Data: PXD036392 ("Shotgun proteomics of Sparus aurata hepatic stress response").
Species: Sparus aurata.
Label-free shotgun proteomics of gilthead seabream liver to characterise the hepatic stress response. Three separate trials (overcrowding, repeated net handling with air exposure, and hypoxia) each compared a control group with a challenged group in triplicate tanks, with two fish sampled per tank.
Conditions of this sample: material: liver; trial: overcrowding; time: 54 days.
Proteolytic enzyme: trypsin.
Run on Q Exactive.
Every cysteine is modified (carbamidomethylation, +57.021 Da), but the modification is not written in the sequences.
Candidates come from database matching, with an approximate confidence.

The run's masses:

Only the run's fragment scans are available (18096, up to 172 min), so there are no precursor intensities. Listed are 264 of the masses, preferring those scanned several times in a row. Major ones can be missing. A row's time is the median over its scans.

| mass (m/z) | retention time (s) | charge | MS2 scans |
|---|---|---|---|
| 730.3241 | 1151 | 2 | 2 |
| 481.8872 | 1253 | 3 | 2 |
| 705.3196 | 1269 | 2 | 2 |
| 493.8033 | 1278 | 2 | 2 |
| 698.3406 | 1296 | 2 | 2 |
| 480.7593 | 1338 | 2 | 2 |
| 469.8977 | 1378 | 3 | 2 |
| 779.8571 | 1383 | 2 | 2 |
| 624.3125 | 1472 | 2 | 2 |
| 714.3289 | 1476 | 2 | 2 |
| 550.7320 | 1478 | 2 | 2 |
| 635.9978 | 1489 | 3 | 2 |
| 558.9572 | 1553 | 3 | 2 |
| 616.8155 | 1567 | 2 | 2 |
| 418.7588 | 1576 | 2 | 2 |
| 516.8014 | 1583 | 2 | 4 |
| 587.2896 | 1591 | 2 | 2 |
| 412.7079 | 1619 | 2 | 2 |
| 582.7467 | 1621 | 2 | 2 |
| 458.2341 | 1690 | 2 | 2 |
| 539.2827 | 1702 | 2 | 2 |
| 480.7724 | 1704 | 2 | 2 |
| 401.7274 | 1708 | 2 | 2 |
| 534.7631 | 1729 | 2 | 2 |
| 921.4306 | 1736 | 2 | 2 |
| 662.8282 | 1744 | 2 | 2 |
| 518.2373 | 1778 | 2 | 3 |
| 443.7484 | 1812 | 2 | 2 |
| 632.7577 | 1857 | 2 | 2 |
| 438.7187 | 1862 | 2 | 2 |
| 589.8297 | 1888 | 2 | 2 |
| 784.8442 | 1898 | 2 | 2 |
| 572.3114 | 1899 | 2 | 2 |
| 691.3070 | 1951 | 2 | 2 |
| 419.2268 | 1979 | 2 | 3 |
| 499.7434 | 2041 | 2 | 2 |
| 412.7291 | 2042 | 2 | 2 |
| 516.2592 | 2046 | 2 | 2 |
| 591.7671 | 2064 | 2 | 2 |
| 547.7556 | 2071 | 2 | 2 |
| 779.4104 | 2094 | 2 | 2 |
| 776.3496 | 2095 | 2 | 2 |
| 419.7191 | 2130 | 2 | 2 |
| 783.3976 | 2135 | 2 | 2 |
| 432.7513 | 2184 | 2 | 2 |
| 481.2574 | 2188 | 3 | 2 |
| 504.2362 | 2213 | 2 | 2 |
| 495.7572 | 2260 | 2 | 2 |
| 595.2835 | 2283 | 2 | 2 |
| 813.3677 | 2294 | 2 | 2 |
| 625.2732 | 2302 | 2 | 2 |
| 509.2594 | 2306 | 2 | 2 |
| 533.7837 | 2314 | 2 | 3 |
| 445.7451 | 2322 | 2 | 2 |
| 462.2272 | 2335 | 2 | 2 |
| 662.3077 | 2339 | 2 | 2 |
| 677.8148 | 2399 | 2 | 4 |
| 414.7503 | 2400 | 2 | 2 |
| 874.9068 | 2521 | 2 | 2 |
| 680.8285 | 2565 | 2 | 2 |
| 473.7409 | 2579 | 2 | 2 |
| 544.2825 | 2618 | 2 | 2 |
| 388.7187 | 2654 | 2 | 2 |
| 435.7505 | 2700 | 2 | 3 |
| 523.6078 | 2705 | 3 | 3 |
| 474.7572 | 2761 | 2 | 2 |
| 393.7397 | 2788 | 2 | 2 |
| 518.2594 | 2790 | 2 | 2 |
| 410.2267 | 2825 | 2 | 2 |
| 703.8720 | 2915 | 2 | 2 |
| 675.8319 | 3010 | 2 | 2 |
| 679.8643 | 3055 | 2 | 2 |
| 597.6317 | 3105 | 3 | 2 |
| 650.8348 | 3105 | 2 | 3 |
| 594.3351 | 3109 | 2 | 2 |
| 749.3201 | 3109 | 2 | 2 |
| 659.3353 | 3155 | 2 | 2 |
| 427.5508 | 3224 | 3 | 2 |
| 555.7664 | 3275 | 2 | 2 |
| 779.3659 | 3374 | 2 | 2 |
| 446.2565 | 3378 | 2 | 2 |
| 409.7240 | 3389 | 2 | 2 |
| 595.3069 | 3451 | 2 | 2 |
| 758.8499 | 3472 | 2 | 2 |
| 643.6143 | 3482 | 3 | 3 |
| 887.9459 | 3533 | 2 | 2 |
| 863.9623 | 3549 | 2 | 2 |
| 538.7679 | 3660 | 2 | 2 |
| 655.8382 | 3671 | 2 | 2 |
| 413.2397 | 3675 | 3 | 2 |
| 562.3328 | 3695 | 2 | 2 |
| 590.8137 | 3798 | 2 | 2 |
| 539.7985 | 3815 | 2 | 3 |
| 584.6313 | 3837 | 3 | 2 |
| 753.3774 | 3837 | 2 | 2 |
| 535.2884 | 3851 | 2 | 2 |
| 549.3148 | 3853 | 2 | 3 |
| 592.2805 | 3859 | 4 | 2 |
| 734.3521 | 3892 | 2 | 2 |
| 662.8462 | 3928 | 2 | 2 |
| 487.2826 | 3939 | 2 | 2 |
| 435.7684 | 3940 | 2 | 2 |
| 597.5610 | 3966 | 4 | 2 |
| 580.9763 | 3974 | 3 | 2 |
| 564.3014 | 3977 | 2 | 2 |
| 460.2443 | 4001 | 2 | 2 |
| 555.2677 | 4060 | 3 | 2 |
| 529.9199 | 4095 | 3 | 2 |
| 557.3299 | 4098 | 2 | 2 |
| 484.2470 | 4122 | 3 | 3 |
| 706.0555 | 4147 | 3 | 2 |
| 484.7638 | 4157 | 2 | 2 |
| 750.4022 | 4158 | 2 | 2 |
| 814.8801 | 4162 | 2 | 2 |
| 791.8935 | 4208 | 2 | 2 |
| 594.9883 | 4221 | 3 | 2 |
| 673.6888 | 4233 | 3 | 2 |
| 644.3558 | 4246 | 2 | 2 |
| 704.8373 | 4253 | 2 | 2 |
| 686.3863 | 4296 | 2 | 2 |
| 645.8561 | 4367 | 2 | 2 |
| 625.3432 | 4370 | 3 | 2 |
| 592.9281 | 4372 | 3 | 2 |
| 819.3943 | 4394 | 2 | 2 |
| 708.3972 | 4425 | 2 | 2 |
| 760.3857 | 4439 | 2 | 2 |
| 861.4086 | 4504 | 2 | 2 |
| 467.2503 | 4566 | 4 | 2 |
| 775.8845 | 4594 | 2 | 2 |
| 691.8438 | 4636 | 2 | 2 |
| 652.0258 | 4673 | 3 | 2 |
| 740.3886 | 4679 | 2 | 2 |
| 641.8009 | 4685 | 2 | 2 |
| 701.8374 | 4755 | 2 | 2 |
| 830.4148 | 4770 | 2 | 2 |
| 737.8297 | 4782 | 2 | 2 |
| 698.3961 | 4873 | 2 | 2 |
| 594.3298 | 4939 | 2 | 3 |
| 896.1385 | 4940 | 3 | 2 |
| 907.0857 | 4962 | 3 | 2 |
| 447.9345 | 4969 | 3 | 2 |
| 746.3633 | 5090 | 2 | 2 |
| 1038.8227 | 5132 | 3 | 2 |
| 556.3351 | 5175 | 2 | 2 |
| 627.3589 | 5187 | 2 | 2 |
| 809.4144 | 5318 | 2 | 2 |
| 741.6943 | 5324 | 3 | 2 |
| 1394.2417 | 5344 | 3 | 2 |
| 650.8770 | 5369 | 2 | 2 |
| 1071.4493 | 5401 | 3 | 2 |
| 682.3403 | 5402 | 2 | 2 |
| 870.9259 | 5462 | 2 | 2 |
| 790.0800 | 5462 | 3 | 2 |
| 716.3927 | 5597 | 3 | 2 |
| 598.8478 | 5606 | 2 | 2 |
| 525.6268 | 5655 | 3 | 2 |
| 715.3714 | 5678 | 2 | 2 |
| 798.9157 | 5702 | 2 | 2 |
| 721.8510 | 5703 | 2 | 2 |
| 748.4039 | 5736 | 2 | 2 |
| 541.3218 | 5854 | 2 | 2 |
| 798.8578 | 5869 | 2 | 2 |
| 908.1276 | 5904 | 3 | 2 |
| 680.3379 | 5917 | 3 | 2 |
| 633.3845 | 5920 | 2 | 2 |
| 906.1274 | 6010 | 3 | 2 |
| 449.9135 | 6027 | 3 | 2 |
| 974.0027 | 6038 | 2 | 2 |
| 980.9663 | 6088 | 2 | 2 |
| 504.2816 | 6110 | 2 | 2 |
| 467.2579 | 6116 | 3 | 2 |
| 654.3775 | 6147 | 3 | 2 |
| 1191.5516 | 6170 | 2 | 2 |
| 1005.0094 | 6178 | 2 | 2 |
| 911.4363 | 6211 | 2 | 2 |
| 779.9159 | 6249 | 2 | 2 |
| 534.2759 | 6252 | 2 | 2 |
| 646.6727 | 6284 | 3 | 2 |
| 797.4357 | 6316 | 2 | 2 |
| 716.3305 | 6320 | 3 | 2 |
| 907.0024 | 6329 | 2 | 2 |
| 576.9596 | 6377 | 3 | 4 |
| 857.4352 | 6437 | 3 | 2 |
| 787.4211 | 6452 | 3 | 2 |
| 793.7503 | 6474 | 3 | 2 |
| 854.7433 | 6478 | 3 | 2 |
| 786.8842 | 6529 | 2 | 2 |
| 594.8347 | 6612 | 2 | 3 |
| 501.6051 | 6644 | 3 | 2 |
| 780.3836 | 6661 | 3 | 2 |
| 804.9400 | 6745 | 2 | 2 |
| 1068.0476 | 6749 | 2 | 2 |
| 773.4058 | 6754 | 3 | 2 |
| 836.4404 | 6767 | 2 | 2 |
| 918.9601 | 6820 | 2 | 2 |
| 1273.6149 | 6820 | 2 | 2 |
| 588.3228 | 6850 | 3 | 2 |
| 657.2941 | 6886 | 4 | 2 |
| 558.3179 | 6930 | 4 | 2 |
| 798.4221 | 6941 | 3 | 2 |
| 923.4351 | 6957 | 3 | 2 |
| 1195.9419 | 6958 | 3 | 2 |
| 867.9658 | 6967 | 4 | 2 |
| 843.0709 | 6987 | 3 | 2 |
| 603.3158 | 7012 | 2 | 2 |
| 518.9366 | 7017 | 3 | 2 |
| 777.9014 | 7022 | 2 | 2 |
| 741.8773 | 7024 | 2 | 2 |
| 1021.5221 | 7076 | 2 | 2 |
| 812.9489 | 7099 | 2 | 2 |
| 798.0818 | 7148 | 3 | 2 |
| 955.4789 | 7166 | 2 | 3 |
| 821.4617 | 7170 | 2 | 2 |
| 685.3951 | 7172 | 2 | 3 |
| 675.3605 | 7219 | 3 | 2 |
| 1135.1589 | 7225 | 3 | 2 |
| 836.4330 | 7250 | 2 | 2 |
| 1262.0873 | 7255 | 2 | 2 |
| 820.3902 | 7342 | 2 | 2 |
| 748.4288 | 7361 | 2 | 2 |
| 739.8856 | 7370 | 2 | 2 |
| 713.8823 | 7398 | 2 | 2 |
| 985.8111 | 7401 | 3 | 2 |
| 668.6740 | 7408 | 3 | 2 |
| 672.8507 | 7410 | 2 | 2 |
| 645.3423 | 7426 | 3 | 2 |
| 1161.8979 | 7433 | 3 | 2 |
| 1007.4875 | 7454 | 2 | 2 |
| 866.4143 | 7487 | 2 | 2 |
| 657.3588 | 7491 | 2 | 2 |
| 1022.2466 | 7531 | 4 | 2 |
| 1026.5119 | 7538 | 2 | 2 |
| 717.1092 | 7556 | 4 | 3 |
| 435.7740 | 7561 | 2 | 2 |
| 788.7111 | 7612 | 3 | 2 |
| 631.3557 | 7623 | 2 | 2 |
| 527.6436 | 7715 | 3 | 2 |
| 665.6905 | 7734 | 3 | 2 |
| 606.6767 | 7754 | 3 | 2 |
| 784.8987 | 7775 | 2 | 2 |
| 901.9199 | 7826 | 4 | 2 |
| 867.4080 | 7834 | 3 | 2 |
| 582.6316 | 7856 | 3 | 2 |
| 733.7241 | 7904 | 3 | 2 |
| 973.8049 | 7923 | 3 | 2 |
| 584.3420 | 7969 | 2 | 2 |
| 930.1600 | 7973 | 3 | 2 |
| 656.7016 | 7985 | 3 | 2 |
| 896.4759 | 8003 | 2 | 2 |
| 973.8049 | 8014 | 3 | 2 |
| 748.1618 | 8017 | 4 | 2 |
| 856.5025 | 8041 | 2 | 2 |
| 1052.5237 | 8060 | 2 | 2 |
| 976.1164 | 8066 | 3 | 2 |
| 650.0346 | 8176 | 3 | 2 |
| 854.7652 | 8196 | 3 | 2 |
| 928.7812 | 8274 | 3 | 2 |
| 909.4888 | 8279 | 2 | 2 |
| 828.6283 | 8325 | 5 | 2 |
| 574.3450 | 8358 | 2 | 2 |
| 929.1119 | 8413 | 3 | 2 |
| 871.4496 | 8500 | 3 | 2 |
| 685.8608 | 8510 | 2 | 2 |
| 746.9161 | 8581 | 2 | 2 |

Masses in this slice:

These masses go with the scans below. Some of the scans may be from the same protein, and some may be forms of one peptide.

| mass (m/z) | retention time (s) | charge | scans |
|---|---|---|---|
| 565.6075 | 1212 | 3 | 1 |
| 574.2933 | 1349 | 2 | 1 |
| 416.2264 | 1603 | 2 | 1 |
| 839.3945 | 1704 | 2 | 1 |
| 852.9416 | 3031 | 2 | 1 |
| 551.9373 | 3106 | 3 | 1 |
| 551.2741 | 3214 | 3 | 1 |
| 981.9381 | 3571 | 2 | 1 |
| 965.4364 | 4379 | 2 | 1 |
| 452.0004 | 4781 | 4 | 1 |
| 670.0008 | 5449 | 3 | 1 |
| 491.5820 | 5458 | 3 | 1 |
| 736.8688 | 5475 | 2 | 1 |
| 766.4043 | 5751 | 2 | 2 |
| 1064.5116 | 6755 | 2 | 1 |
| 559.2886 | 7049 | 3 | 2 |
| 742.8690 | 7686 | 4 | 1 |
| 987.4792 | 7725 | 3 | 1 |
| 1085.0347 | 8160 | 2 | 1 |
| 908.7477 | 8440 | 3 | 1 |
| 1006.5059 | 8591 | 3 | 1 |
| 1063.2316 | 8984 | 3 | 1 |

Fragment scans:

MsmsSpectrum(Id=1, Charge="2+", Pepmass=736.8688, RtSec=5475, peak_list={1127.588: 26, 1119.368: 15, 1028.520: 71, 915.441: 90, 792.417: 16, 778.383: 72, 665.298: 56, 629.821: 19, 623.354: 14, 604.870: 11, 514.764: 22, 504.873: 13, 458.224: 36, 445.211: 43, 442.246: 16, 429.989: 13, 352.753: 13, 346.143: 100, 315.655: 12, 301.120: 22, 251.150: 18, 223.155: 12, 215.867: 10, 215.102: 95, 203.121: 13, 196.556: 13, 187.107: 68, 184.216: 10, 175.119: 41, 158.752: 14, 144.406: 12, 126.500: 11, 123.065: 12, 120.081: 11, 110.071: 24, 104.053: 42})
Peak assignments: y1 = 175.119, y5 = 665.298, y6 = 778.383, y7 = 915.441, y7++ = 458.224, y8 = 1028.520, y8++ = 514.764, y9 = 1127.588, y10++ = 629.821, b2 = 215.102, b3 = 346.143, b4 = 445.211, a2 = 187.107, internal LH-CO = 223.155, internal LH = 251.150, M immonium = 104.053, H immonium = 110.071, F immonium = 120.081
Suggested sequence: DVMVLHINNFDR (prob. 0.99)

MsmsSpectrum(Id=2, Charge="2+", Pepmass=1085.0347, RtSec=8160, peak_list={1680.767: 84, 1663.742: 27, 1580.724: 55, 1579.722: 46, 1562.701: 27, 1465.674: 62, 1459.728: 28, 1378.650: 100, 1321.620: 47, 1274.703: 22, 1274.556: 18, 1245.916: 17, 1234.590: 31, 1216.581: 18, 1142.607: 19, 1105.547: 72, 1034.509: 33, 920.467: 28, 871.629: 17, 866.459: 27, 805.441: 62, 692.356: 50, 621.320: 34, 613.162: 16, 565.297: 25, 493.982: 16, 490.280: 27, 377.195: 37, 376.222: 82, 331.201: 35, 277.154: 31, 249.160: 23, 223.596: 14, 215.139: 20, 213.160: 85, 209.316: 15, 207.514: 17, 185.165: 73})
Peak assignments: y3 = 377.195, y4 = 490.280, y5 = 621.320, y6 = 692.356, y7 = 805.441, y8 = 920.467, y9 = 1034.509, y10 = 1105.547, y11 = 1234.590, y12 = 1321.620, y13 = 1378.650, y14 = 1465.674, y15 = 1579.722, y16 = 1680.767, b2 = 213.160, b3 = 376.222, y11-H2O = 1216.581, y15-NH3 = 1562.701, y16-NH3 = 1663.742, a2 = 185.165, internal LT = 215.139, internal IY-CO = 249.160, internal IY = 277.154, y15 isotope = 1580.724
Suggested sequence: VIYLTNSGSEANDLAMLMAR (prob. 0.99)

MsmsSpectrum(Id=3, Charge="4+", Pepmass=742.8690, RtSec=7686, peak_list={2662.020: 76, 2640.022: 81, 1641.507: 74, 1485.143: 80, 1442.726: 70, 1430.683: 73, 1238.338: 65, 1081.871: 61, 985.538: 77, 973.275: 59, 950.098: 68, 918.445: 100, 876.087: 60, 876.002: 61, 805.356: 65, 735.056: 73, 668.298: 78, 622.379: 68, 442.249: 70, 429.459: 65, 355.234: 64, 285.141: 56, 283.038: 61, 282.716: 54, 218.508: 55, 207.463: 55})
Peak assignments: y5 = 668.298, y6 = 805.356, y7 = 918.445, y12 = 1430.683, b3 = 355.234
Suggested sequence: IIQLGDVNGHSFEQGINEVLHQDSYR (prob. 0.60)

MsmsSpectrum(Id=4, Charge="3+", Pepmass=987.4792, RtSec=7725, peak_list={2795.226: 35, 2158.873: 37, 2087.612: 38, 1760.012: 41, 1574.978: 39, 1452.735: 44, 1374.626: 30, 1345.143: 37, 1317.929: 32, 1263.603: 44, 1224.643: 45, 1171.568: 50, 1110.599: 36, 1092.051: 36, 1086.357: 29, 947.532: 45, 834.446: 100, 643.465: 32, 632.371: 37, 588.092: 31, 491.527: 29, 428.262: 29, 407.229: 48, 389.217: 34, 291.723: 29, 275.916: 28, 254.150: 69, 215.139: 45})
Peak assignments: y6 = 632.371, y8 = 834.446, y9 = 947.532, y10 = 1110.599, y11 = 1224.643, y13 = 1452.735, y25++ = 1263.603, y26++ = 1345.143, b2 = 215.139, b3-H2O = 254.150
Suggested sequence: LTGYGQSGSYASAAGHDINYLAMSGLLSR (prob. 0.90)

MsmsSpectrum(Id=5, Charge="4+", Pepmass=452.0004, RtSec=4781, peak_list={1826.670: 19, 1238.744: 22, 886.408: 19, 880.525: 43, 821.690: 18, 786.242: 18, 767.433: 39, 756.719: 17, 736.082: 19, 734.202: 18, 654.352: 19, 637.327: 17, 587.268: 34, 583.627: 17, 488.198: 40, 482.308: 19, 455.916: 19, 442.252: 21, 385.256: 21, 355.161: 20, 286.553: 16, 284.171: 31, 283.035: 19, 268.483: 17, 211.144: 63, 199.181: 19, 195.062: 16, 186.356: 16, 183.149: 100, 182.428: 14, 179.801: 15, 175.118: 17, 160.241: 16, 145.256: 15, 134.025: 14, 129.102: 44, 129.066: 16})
Peak assignments: y2 = 284.171, y5 = 654.352, y6 = 767.433, y7 = 880.525, b4 = 488.198, b5 = 587.268, y1-H2O = 129.102, y5-NH3 = 637.327, b3-H2O = 355.161
Suggested sequence: DKEDVQPIILQELHK (prob. 0.90)

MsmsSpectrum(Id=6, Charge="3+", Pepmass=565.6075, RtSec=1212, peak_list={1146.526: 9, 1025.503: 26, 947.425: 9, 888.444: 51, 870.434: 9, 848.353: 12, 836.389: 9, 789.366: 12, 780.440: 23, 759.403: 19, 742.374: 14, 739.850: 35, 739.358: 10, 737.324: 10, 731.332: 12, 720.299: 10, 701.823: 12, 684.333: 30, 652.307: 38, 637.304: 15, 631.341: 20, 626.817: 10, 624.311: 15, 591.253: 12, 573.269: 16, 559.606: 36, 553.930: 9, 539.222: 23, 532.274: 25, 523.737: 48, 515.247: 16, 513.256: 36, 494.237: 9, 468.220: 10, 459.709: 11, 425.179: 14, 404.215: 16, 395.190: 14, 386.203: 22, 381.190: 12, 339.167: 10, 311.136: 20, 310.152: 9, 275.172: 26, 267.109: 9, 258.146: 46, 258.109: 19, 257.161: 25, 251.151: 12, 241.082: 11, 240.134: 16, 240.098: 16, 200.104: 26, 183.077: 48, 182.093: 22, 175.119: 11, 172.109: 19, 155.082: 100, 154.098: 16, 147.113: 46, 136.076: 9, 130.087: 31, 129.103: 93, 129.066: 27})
Peak assignments: y1 = 147.113, y2 = 275.172, y3 = 404.215, y4 = 532.274, y5 = 631.341, y6 = 759.403, y7 = 888.444, y8 = 1025.503, y8++ = 513.256, y10++ = 626.817, y11++ = 684.333, b2 = 200.104, y1-H2O = 129.103, y1-NH3 = 130.087, y2-H2O = 257.161, y2-NH3 = 258.146, y3-H2O = 386.203, y4-NH3 = 515.247, y6-NH3 = 742.374, y7-H2O = 870.434, y12-H2O++ = 739.358, y12-NH3++ = 739.850, b2-H2O = 182.093, b2-NH3 = 183.077, b3-H2O = 310.152, b3-NH3 = 311.136, b4-H2O = 425.179, b5-H2O = 539.222, b6-H2O = 652.307, b7-H2O = 789.366, b7-H2O++ = 395.190, b8-H2O++ = 459.709, b9-H2O++ = 523.737, b10-NH3 = 1146.526, b10-H2O++ = 573.269, b11-H2O++ = 637.304, b12-H2O++ = 701.823, a2 = 172.109, prec-H2O+++ = 559.606, internal EQ-H2O = 240.098, internal LH = 251.151, internal EQ = 258.109, internal HE = 267.109, internal NLHE = 494.237
Suggested sequence: QAQDNLHEQVQEQK (prob. 0.99)

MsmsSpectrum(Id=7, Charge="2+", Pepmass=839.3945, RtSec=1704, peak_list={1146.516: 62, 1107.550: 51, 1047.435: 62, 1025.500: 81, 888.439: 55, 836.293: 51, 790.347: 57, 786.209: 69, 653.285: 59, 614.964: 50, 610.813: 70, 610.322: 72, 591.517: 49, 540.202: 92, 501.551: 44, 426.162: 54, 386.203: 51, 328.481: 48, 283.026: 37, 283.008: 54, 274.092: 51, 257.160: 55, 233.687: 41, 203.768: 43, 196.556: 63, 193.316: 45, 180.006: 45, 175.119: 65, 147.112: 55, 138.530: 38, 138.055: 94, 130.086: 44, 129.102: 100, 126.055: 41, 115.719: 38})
Relative to scan 6, this peptide measures about 17.03 Da lighter. The peaks in common include that scan's y1, y7 and y8.
Peak assignments: y1 = 147.112, y7 = 888.439, y8 = 1025.500, b4 = 426.162, b5 = 540.202, b6 = 653.285, b7 = 790.347, b9 = 1047.435, b10 = 1146.516, y1-H2O = 129.102, y1-NH3 = 130.086, y2-H2O = 257.160, y3-H2O = 386.203
Suggested sequence: [Gln->pyro-Glu]-QAQDNLHEQVQEQK (prob. 0.99)

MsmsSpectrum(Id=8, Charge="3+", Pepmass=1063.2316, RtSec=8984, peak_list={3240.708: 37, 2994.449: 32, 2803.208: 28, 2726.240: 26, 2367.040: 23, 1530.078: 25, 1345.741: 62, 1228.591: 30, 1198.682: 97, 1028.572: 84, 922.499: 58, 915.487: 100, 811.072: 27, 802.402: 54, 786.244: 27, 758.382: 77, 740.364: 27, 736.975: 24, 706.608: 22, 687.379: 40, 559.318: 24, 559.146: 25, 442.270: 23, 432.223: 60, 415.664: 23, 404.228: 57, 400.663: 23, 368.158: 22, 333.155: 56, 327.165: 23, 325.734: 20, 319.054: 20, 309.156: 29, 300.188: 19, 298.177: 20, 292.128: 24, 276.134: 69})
Peak assignments: y5 = 559.318, y6 = 687.379, y7 = 802.402, y8 = 915.487, y9 = 1028.572, y11 = 1198.682, y12 = 1345.741, b2 = 276.134, b3 = 333.155, b4 = 432.223, b7 = 758.382, b12 = 1228.591, b7-H2O = 740.364, a4 = 404.228, internal QY = 292.128, internal VPT = 298.177, internal PTQ-H2O = 309.156, internal PTQ = 327.165, internal YFG = 368.158
Suggested sequence: FQGVPTQPGQTSPLLQYFGILLDQGQLNK (prob. 0.90)

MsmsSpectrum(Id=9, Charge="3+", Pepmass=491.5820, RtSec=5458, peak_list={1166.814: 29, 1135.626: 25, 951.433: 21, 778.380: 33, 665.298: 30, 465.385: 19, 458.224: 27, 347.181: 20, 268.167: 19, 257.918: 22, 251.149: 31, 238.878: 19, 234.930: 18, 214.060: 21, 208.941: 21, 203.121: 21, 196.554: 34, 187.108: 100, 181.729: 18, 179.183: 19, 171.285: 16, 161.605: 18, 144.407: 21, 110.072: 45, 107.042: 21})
Same neutral mass as scan 1, in a different charge state and at about the same time. Recurring here: that scan's y5, y6 and y7++.
Peak assignments: y5 = 665.298, y6 = 778.380, y7++ = 458.224, a2 = 187.108, H immonium = 110.072
Suggested sequence: DVMVLHINNFDR (prob. 0.90)

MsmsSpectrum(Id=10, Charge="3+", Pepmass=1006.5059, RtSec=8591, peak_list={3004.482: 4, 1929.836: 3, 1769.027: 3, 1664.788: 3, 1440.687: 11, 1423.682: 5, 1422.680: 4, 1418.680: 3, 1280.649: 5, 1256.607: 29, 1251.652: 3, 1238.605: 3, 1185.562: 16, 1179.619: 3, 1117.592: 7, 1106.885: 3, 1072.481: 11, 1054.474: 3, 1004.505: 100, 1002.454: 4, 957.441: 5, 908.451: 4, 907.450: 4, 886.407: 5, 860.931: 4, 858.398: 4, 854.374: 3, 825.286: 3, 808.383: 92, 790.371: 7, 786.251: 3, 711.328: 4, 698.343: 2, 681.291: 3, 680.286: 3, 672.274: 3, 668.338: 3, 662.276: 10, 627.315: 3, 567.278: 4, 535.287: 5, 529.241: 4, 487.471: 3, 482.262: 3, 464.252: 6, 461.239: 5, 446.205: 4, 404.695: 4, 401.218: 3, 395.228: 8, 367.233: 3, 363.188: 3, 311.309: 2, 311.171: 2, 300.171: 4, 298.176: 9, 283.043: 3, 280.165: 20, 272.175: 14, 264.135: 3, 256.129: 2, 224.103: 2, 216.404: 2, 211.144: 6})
Peak assignments: y3 = 363.188, y5 = 567.278, y7 = 711.328, y8 = 808.383, y8++ = 404.695, y9 = 907.450, y10 = 1004.505, y11 = 1117.592, y12 = 1280.649, y23++ = 1179.619, b2 = 300.171, b3 = 401.218, b8 = 854.374, b10 = 1072.481, b11 = 1185.562, b12 = 1256.607, b14 = 1440.687, y8-H2O = 790.371, y18-NH3++ = 908.451, b10-H2O = 1054.474, b12-H2O = 1238.605, b14-H2O = 1422.680, a2 = 272.175, internal PL = 211.144, internal APS = 256.129, internal SPL-H2O = 280.165, internal SPL = 298.176, internal PSPL = 395.228, internal PGSGF = 446.205, internal PLSY = 461.239, internal PSPLS = 482.262, b14-H2O isotope = 1423.682
Suggested sequence: WITSGDGHFAIAPSPLSYIPVPGSGFTDK (prob. 0.99)

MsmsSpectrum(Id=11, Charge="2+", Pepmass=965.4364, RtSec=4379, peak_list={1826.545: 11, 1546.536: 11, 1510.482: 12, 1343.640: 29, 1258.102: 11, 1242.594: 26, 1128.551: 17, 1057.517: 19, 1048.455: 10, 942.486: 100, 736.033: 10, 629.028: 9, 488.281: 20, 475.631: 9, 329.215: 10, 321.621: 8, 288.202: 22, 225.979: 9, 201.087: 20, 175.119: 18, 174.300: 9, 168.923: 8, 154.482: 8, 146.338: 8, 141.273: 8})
Peak assignments: y1 = 175.119, y2 = 288.202, y4 = 488.281, y8 = 942.486, y9 = 1057.517, y10 = 1128.551, y11 = 1242.594, y12 = 1343.640, internal EA = 201.087
Suggested sequence: EEAEQTNADPLEDAEIR (prob. 0.99)

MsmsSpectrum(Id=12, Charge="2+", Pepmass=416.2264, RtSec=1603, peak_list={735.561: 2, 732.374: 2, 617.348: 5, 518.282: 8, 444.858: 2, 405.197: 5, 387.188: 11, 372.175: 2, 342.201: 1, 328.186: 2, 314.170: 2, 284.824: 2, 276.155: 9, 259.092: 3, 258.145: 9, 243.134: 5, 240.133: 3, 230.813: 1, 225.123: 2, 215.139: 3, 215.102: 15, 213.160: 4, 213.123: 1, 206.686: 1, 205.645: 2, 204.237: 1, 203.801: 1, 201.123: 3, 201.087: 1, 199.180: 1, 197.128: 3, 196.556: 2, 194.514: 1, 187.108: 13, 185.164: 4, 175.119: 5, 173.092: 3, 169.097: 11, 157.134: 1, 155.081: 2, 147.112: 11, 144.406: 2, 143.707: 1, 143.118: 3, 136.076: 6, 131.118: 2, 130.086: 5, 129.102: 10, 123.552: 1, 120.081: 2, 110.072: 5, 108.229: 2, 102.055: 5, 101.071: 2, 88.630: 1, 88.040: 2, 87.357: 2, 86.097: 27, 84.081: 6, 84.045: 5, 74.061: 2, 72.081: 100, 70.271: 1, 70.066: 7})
Peak assignments: y1 = 147.112, y2 = 276.155, y3 = 405.197, y4 = 518.282, y5 = 617.348, y6 = 732.374, b2 = 215.102, b3 = 314.170, y1-H2O = 129.102, y1-NH3 = 130.086, y2-H2O = 258.145, y3-H2O = 387.188, a2 = 187.108, internal VI-CO = 185.164, internal VI = 213.160, internal IE-CO = 215.139, internal IE-H2O = 225.123, internal IE = 243.134, internal EE = 259.092, internal DVI = 328.186, internal VIE = 342.201, internal IEE = 372.175, V immonium = 72.081, E-H2O immonium = 84.045, K-NH3 immonium = 84.081, L/I immonium = 86.097, D immonium = 88.040, E immonium = 102.055
Suggested sequence: VDVIEEK (prob. 0.99)

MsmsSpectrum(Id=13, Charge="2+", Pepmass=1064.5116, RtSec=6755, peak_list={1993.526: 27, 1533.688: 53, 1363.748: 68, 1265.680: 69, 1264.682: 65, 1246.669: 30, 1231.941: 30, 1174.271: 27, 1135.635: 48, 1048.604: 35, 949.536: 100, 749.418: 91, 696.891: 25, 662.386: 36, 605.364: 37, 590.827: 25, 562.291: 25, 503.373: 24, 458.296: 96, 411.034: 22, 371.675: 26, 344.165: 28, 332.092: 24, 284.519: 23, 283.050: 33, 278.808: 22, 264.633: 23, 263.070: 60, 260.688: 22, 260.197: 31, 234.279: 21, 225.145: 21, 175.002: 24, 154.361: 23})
Peak assignments: y2 = 260.197, y4 = 458.296, y5 = 605.364, y6 = 662.386, y7 = 749.418, y9 = 949.536, y10 = 1048.604, y11 = 1135.635, y12 = 1264.682, y13 = 1363.748, b2 = 263.070, y12-H2O = 1246.669, b3-H2O = 332.092, y12 isotope = 1265.680
Suggested sequence: M[Oxidation]DSTANEVESVTVSGFPTLK (prob. 0.99)

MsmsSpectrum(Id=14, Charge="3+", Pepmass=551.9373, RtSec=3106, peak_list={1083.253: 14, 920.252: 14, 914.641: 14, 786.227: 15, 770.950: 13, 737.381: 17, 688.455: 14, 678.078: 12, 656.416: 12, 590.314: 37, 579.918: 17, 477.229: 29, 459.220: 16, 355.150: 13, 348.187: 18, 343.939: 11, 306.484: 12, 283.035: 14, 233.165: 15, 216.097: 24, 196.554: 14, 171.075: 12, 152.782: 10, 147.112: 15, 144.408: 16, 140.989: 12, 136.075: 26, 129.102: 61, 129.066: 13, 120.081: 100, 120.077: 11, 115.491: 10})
Peak assignments: y1 = 147.112, y3 = 348.187, y4 = 477.229, y5 = 590.314, y6 = 737.381, b2 = 216.097, y1-H2O = 129.102, y4-H2O = 459.220, F immonium = 120.081
Suggested sequence: TNLKDDETFIESNK (prob. 0.90)

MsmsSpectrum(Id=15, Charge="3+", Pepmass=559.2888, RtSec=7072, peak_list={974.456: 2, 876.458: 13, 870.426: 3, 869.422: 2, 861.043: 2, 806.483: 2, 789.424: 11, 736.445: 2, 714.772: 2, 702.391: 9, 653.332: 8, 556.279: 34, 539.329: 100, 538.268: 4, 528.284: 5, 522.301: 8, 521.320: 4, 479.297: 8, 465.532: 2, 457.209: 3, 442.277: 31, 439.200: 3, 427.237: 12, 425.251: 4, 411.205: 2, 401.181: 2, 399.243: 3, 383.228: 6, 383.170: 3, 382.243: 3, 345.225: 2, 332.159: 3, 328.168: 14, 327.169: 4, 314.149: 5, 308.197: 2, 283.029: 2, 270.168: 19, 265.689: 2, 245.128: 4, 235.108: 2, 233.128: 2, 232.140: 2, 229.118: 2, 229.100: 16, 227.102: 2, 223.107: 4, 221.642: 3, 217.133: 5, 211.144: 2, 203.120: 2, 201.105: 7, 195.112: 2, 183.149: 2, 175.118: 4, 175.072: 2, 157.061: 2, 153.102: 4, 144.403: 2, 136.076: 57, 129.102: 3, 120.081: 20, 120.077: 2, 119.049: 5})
Peak assignments: y1 = 175.118, y2 = 232.140, y3 = 345.225, y4 = 442.277, y4++ = 221.642, y5 = 539.329, y5++ = 270.168, y6 = 702.391, y7 = 789.424, y8 = 876.458, b2 = 229.100, b3 = 328.168, b4 = 427.237, b5 = 556.279, b6 = 653.332, b9 = 974.456, y4-NH3 = 425.251, y5-NH3 = 522.301, b5-H2O = 538.268, b8-H2O = 869.422, a2 = 201.105, a4 = 399.243, a5 = 528.284, internal SS-H2O = 157.061, internal SS = 175.072, internal PL-CO = 183.149, internal PP = 195.112, internal PL = 211.144, internal PF-CO = 217.133, internal EP = 227.102, internal VE = 229.118, internal FS = 235.108, internal PF = 245.128, internal PPL = 308.197, internal PFS-H2O = 314.149, internal PFS = 332.159, F immonium = 120.081, Y immonium = 136.076
Suggested sequence: PMVVEPFSSYPPLGR (prob. 0.99)

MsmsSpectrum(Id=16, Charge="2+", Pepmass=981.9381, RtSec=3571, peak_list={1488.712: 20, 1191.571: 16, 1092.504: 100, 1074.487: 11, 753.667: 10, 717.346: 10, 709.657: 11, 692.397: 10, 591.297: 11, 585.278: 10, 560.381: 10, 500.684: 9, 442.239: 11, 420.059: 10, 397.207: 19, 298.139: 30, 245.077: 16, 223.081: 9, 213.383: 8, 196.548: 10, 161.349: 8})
Peak assignments: y5 = 591.297, y10 = 1092.504, y11 = 1191.571, y14 = 1488.712, y10-H2O = 1074.487, internal DE = 245.077, internal EPA = 298.139, internal PAEV = 397.207
Suggested sequence: ETDEPAEVPTN[Deamidated]TSSKDEL (prob. 0.55)

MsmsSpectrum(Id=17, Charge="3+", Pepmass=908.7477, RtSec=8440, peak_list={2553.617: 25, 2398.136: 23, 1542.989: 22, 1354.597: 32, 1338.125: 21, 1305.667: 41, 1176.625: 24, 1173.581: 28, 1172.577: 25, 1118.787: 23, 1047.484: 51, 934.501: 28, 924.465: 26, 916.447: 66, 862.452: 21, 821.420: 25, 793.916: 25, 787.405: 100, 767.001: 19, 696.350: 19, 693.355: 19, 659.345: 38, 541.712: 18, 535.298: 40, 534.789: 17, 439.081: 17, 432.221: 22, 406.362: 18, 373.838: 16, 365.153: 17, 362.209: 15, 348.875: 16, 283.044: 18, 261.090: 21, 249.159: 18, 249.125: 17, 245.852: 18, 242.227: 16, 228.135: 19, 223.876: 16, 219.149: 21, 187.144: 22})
Peak assignments: y4 = 432.221, y6 = 659.345, y8 = 787.405, y9 = 916.447, y10 = 1047.484, y13 = 1354.597, a2 = 249.159, internal GAV = 228.135
Suggested sequence: LYFAGTETATEWSGYMEGAVQAGER (prob. 0.90)

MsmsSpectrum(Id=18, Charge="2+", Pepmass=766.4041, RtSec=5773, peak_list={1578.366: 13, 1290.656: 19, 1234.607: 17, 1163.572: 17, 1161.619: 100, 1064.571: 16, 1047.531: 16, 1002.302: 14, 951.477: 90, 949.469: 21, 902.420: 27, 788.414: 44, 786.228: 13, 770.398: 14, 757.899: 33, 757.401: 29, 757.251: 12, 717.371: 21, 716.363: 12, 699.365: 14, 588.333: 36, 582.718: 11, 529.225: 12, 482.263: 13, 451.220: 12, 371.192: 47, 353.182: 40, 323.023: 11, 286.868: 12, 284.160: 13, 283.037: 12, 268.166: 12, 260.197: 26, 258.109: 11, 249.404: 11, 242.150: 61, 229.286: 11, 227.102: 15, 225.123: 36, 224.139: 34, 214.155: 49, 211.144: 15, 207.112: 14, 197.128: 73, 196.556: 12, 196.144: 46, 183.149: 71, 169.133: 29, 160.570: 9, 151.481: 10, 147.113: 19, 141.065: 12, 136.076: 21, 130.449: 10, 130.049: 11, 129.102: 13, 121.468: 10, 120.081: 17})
Peak assignments: y1 = 147.113, y2 = 260.197, y6 = 588.333, y7 = 717.371, y8 = 788.414, y9 = 951.477, y10 = 1064.571, y11 = 1161.619, y12 = 1290.656, b2 = 242.150, b3 = 371.192, y1-H2O = 129.102, y7-H2O = 699.365, y8-H2O = 770.398, y10-NH3 = 1047.531, b2-H2O = 224.139, b2-NH3 = 225.123, b3-H2O = 353.182, b4-NH3 = 451.220, a2 = 214.155, prec-H2O++ = 757.401, internal PI-CO = 183.149, internal PI = 211.144, internal EP = 227.102, internal AGE = 258.109, Y immonium = 136.076, prec-H2O++ isotope = 757.899
Suggested sequence: QLEPIYAEAAGELK (prob. 0.99)

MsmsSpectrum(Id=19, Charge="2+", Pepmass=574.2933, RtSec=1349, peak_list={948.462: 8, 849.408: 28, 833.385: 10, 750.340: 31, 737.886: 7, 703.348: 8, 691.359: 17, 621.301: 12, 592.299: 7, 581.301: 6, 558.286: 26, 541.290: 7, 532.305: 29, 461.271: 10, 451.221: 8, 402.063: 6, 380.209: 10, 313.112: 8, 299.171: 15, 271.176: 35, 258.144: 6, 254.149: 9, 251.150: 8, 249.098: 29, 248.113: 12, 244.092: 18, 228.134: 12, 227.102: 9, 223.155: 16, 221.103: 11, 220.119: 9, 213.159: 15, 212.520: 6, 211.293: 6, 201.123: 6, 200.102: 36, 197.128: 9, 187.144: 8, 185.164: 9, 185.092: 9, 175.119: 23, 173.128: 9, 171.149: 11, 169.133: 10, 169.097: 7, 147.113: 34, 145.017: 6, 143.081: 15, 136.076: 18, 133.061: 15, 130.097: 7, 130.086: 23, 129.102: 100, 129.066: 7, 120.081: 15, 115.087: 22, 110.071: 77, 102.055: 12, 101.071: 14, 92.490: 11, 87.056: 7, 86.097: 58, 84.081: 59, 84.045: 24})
Peak assignments: y1 = 147.113, y4 = 461.271, y5 = 621.301, y6 = 750.340, y7 = 849.408, b2 = 143.081, b3 = 200.102, b4 = 299.171, y1-H2O = 129.102, y1-NH3 = 130.086, a2 = 115.087, a4 = 271.176, internal AGV = 228.134, E-H2O immonium = 84.045, K-NH3 immonium = 84.081, N immonium = 87.056, E immonium = 102.055
Suggested sequence: AAGVVECNTVK (prob. 0.99)

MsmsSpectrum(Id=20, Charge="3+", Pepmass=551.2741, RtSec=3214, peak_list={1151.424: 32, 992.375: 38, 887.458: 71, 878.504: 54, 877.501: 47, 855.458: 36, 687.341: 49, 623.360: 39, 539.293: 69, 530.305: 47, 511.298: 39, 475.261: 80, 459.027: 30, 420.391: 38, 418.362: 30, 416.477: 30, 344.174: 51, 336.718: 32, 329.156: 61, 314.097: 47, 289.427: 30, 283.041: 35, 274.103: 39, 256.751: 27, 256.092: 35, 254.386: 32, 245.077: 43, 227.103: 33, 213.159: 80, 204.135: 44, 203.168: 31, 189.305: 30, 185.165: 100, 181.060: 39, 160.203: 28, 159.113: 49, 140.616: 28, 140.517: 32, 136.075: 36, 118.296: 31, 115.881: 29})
Peak assignments: y5 = 530.305, y8 = 877.501, b2 = 245.077, b3-H2O = 314.097
Suggested sequence: DESVGESAPHIANIGR (prob. 0.60)

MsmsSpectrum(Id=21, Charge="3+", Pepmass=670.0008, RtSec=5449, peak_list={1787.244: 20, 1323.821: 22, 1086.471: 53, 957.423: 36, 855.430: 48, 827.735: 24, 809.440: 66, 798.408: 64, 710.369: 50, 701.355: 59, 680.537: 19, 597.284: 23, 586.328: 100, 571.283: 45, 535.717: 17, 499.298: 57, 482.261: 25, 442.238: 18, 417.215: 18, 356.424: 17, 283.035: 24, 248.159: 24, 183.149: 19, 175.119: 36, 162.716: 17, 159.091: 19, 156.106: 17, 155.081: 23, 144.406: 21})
Peak assignments: y2 = 248.159, y4 = 482.261, y5 = 597.284, y6 = 710.369, y7 = 809.440, b5 = 571.283, b8 = 957.423, b9 = 1086.471
Suggested sequence: LRGEDQEEELVIDYATK (prob. 0.99)

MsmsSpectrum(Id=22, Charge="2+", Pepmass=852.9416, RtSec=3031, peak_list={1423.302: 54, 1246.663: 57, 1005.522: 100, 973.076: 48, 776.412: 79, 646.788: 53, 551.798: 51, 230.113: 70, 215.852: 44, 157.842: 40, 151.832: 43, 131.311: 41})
Peak assignments: y7 = 776.412, y9 = 1005.522, y11 = 1246.663, b3 = 230.113
Suggested sequence: SAATQLQTQSVSLNEK (prob. 0.90)

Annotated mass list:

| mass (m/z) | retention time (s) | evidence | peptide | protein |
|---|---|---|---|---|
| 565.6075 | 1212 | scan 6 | QAQDNLHEQVQEQK | EEA1 |
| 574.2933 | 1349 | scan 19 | AAGVVECNTVK | AMACR |
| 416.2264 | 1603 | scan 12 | VDVIEEK | Protein disulfide-isomerase (A0A671XF97) |
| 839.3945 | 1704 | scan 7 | [Gln->pyro-Glu]-QAQDNLHEQVQEQK | EEA1 |
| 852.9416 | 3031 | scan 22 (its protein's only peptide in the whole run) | SAATQLQTQSVSLNEK | pleca (rests on one peptide) |
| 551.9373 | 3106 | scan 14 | TNLKDDETFIESNK | Hephaestin (A0A671YT73) |
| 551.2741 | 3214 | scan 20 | DESVGESAPHIANIGR (uncertain) | CAPZB, if the peptide is right |
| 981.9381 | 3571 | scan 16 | ETDEPAEVPTN[Deamidated]TSSKDEL (uncertain) | Protein disulfide-isomerase (A0A671XF97), if the peptide is right |
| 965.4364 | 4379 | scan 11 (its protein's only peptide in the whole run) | EEAEQTNADPLEDAEIR | epn1a (rests on one peptide) |
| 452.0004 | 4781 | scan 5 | DKEDVQPIILQELHK | RNLS |
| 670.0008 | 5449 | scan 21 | LRGEDQEEELVIDYATK | ALDH1L2 |
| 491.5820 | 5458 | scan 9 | DVMVLHINNFDR | Protein disulfide-isomerase (A0A671XF97) |
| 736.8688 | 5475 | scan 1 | DVMVLHINNFDR | Protein disulfide-isomerase (A0A671XF97) |
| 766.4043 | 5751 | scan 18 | QLEPIYAEAAGELK | Protein disulfide-isomerase (A0A671XF97) |
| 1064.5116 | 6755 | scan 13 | M[Oxidation]DSTANEVESVTVSGFPTLK | Protein disulfide-isomerase (A0A671XF97) |
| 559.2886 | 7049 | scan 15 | PMVVEPFSSYPPLGR | Elongation factor 1-alpha (A0A671YVJ2) |
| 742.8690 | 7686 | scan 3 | IIQLGDVNGHSFEQGINEVLHQDSYR (uncertain) | UDP glucuronosyltransferase 5 family, polypeptide D1 (A0A671WMS2), if the peptide is right |
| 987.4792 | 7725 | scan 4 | LTGYGQSGSYASAAGHDINYLAMSGLLSR | AMACR |
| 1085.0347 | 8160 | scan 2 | VIYLTNSGSEANDLAMLMAR | AGXT2 |
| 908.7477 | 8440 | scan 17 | LYFAGTETATEWSGYMEGAVQAGER | mao |
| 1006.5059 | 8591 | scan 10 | WITSGDGHFAIAPSPLSYIPVPGSGFTDK | UDP glucuronosyltransferase 5 family, polypeptide D1 (A0A671WMS2) |
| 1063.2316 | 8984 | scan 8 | FQGVPTQPGQTSPLLQYFGILLDQGQLNK | cltca |

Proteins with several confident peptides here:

- Scans 1, 9, 12, 13 and 18: 4 peptides of Protein disulfide-isomerase (LOC115582785, A0A671XF97). These scans cover residues 72-83, 105-118, 129-135 and 473-492 of its 586 residues. Scan 16 may belong here too.
- Scans 4 and 19: 2 peptides of Alpha-methylacyl-CoA racemase (AMACR, A0A671V512). These scans cover residues 107-135 and 369-379 of its 382 residues.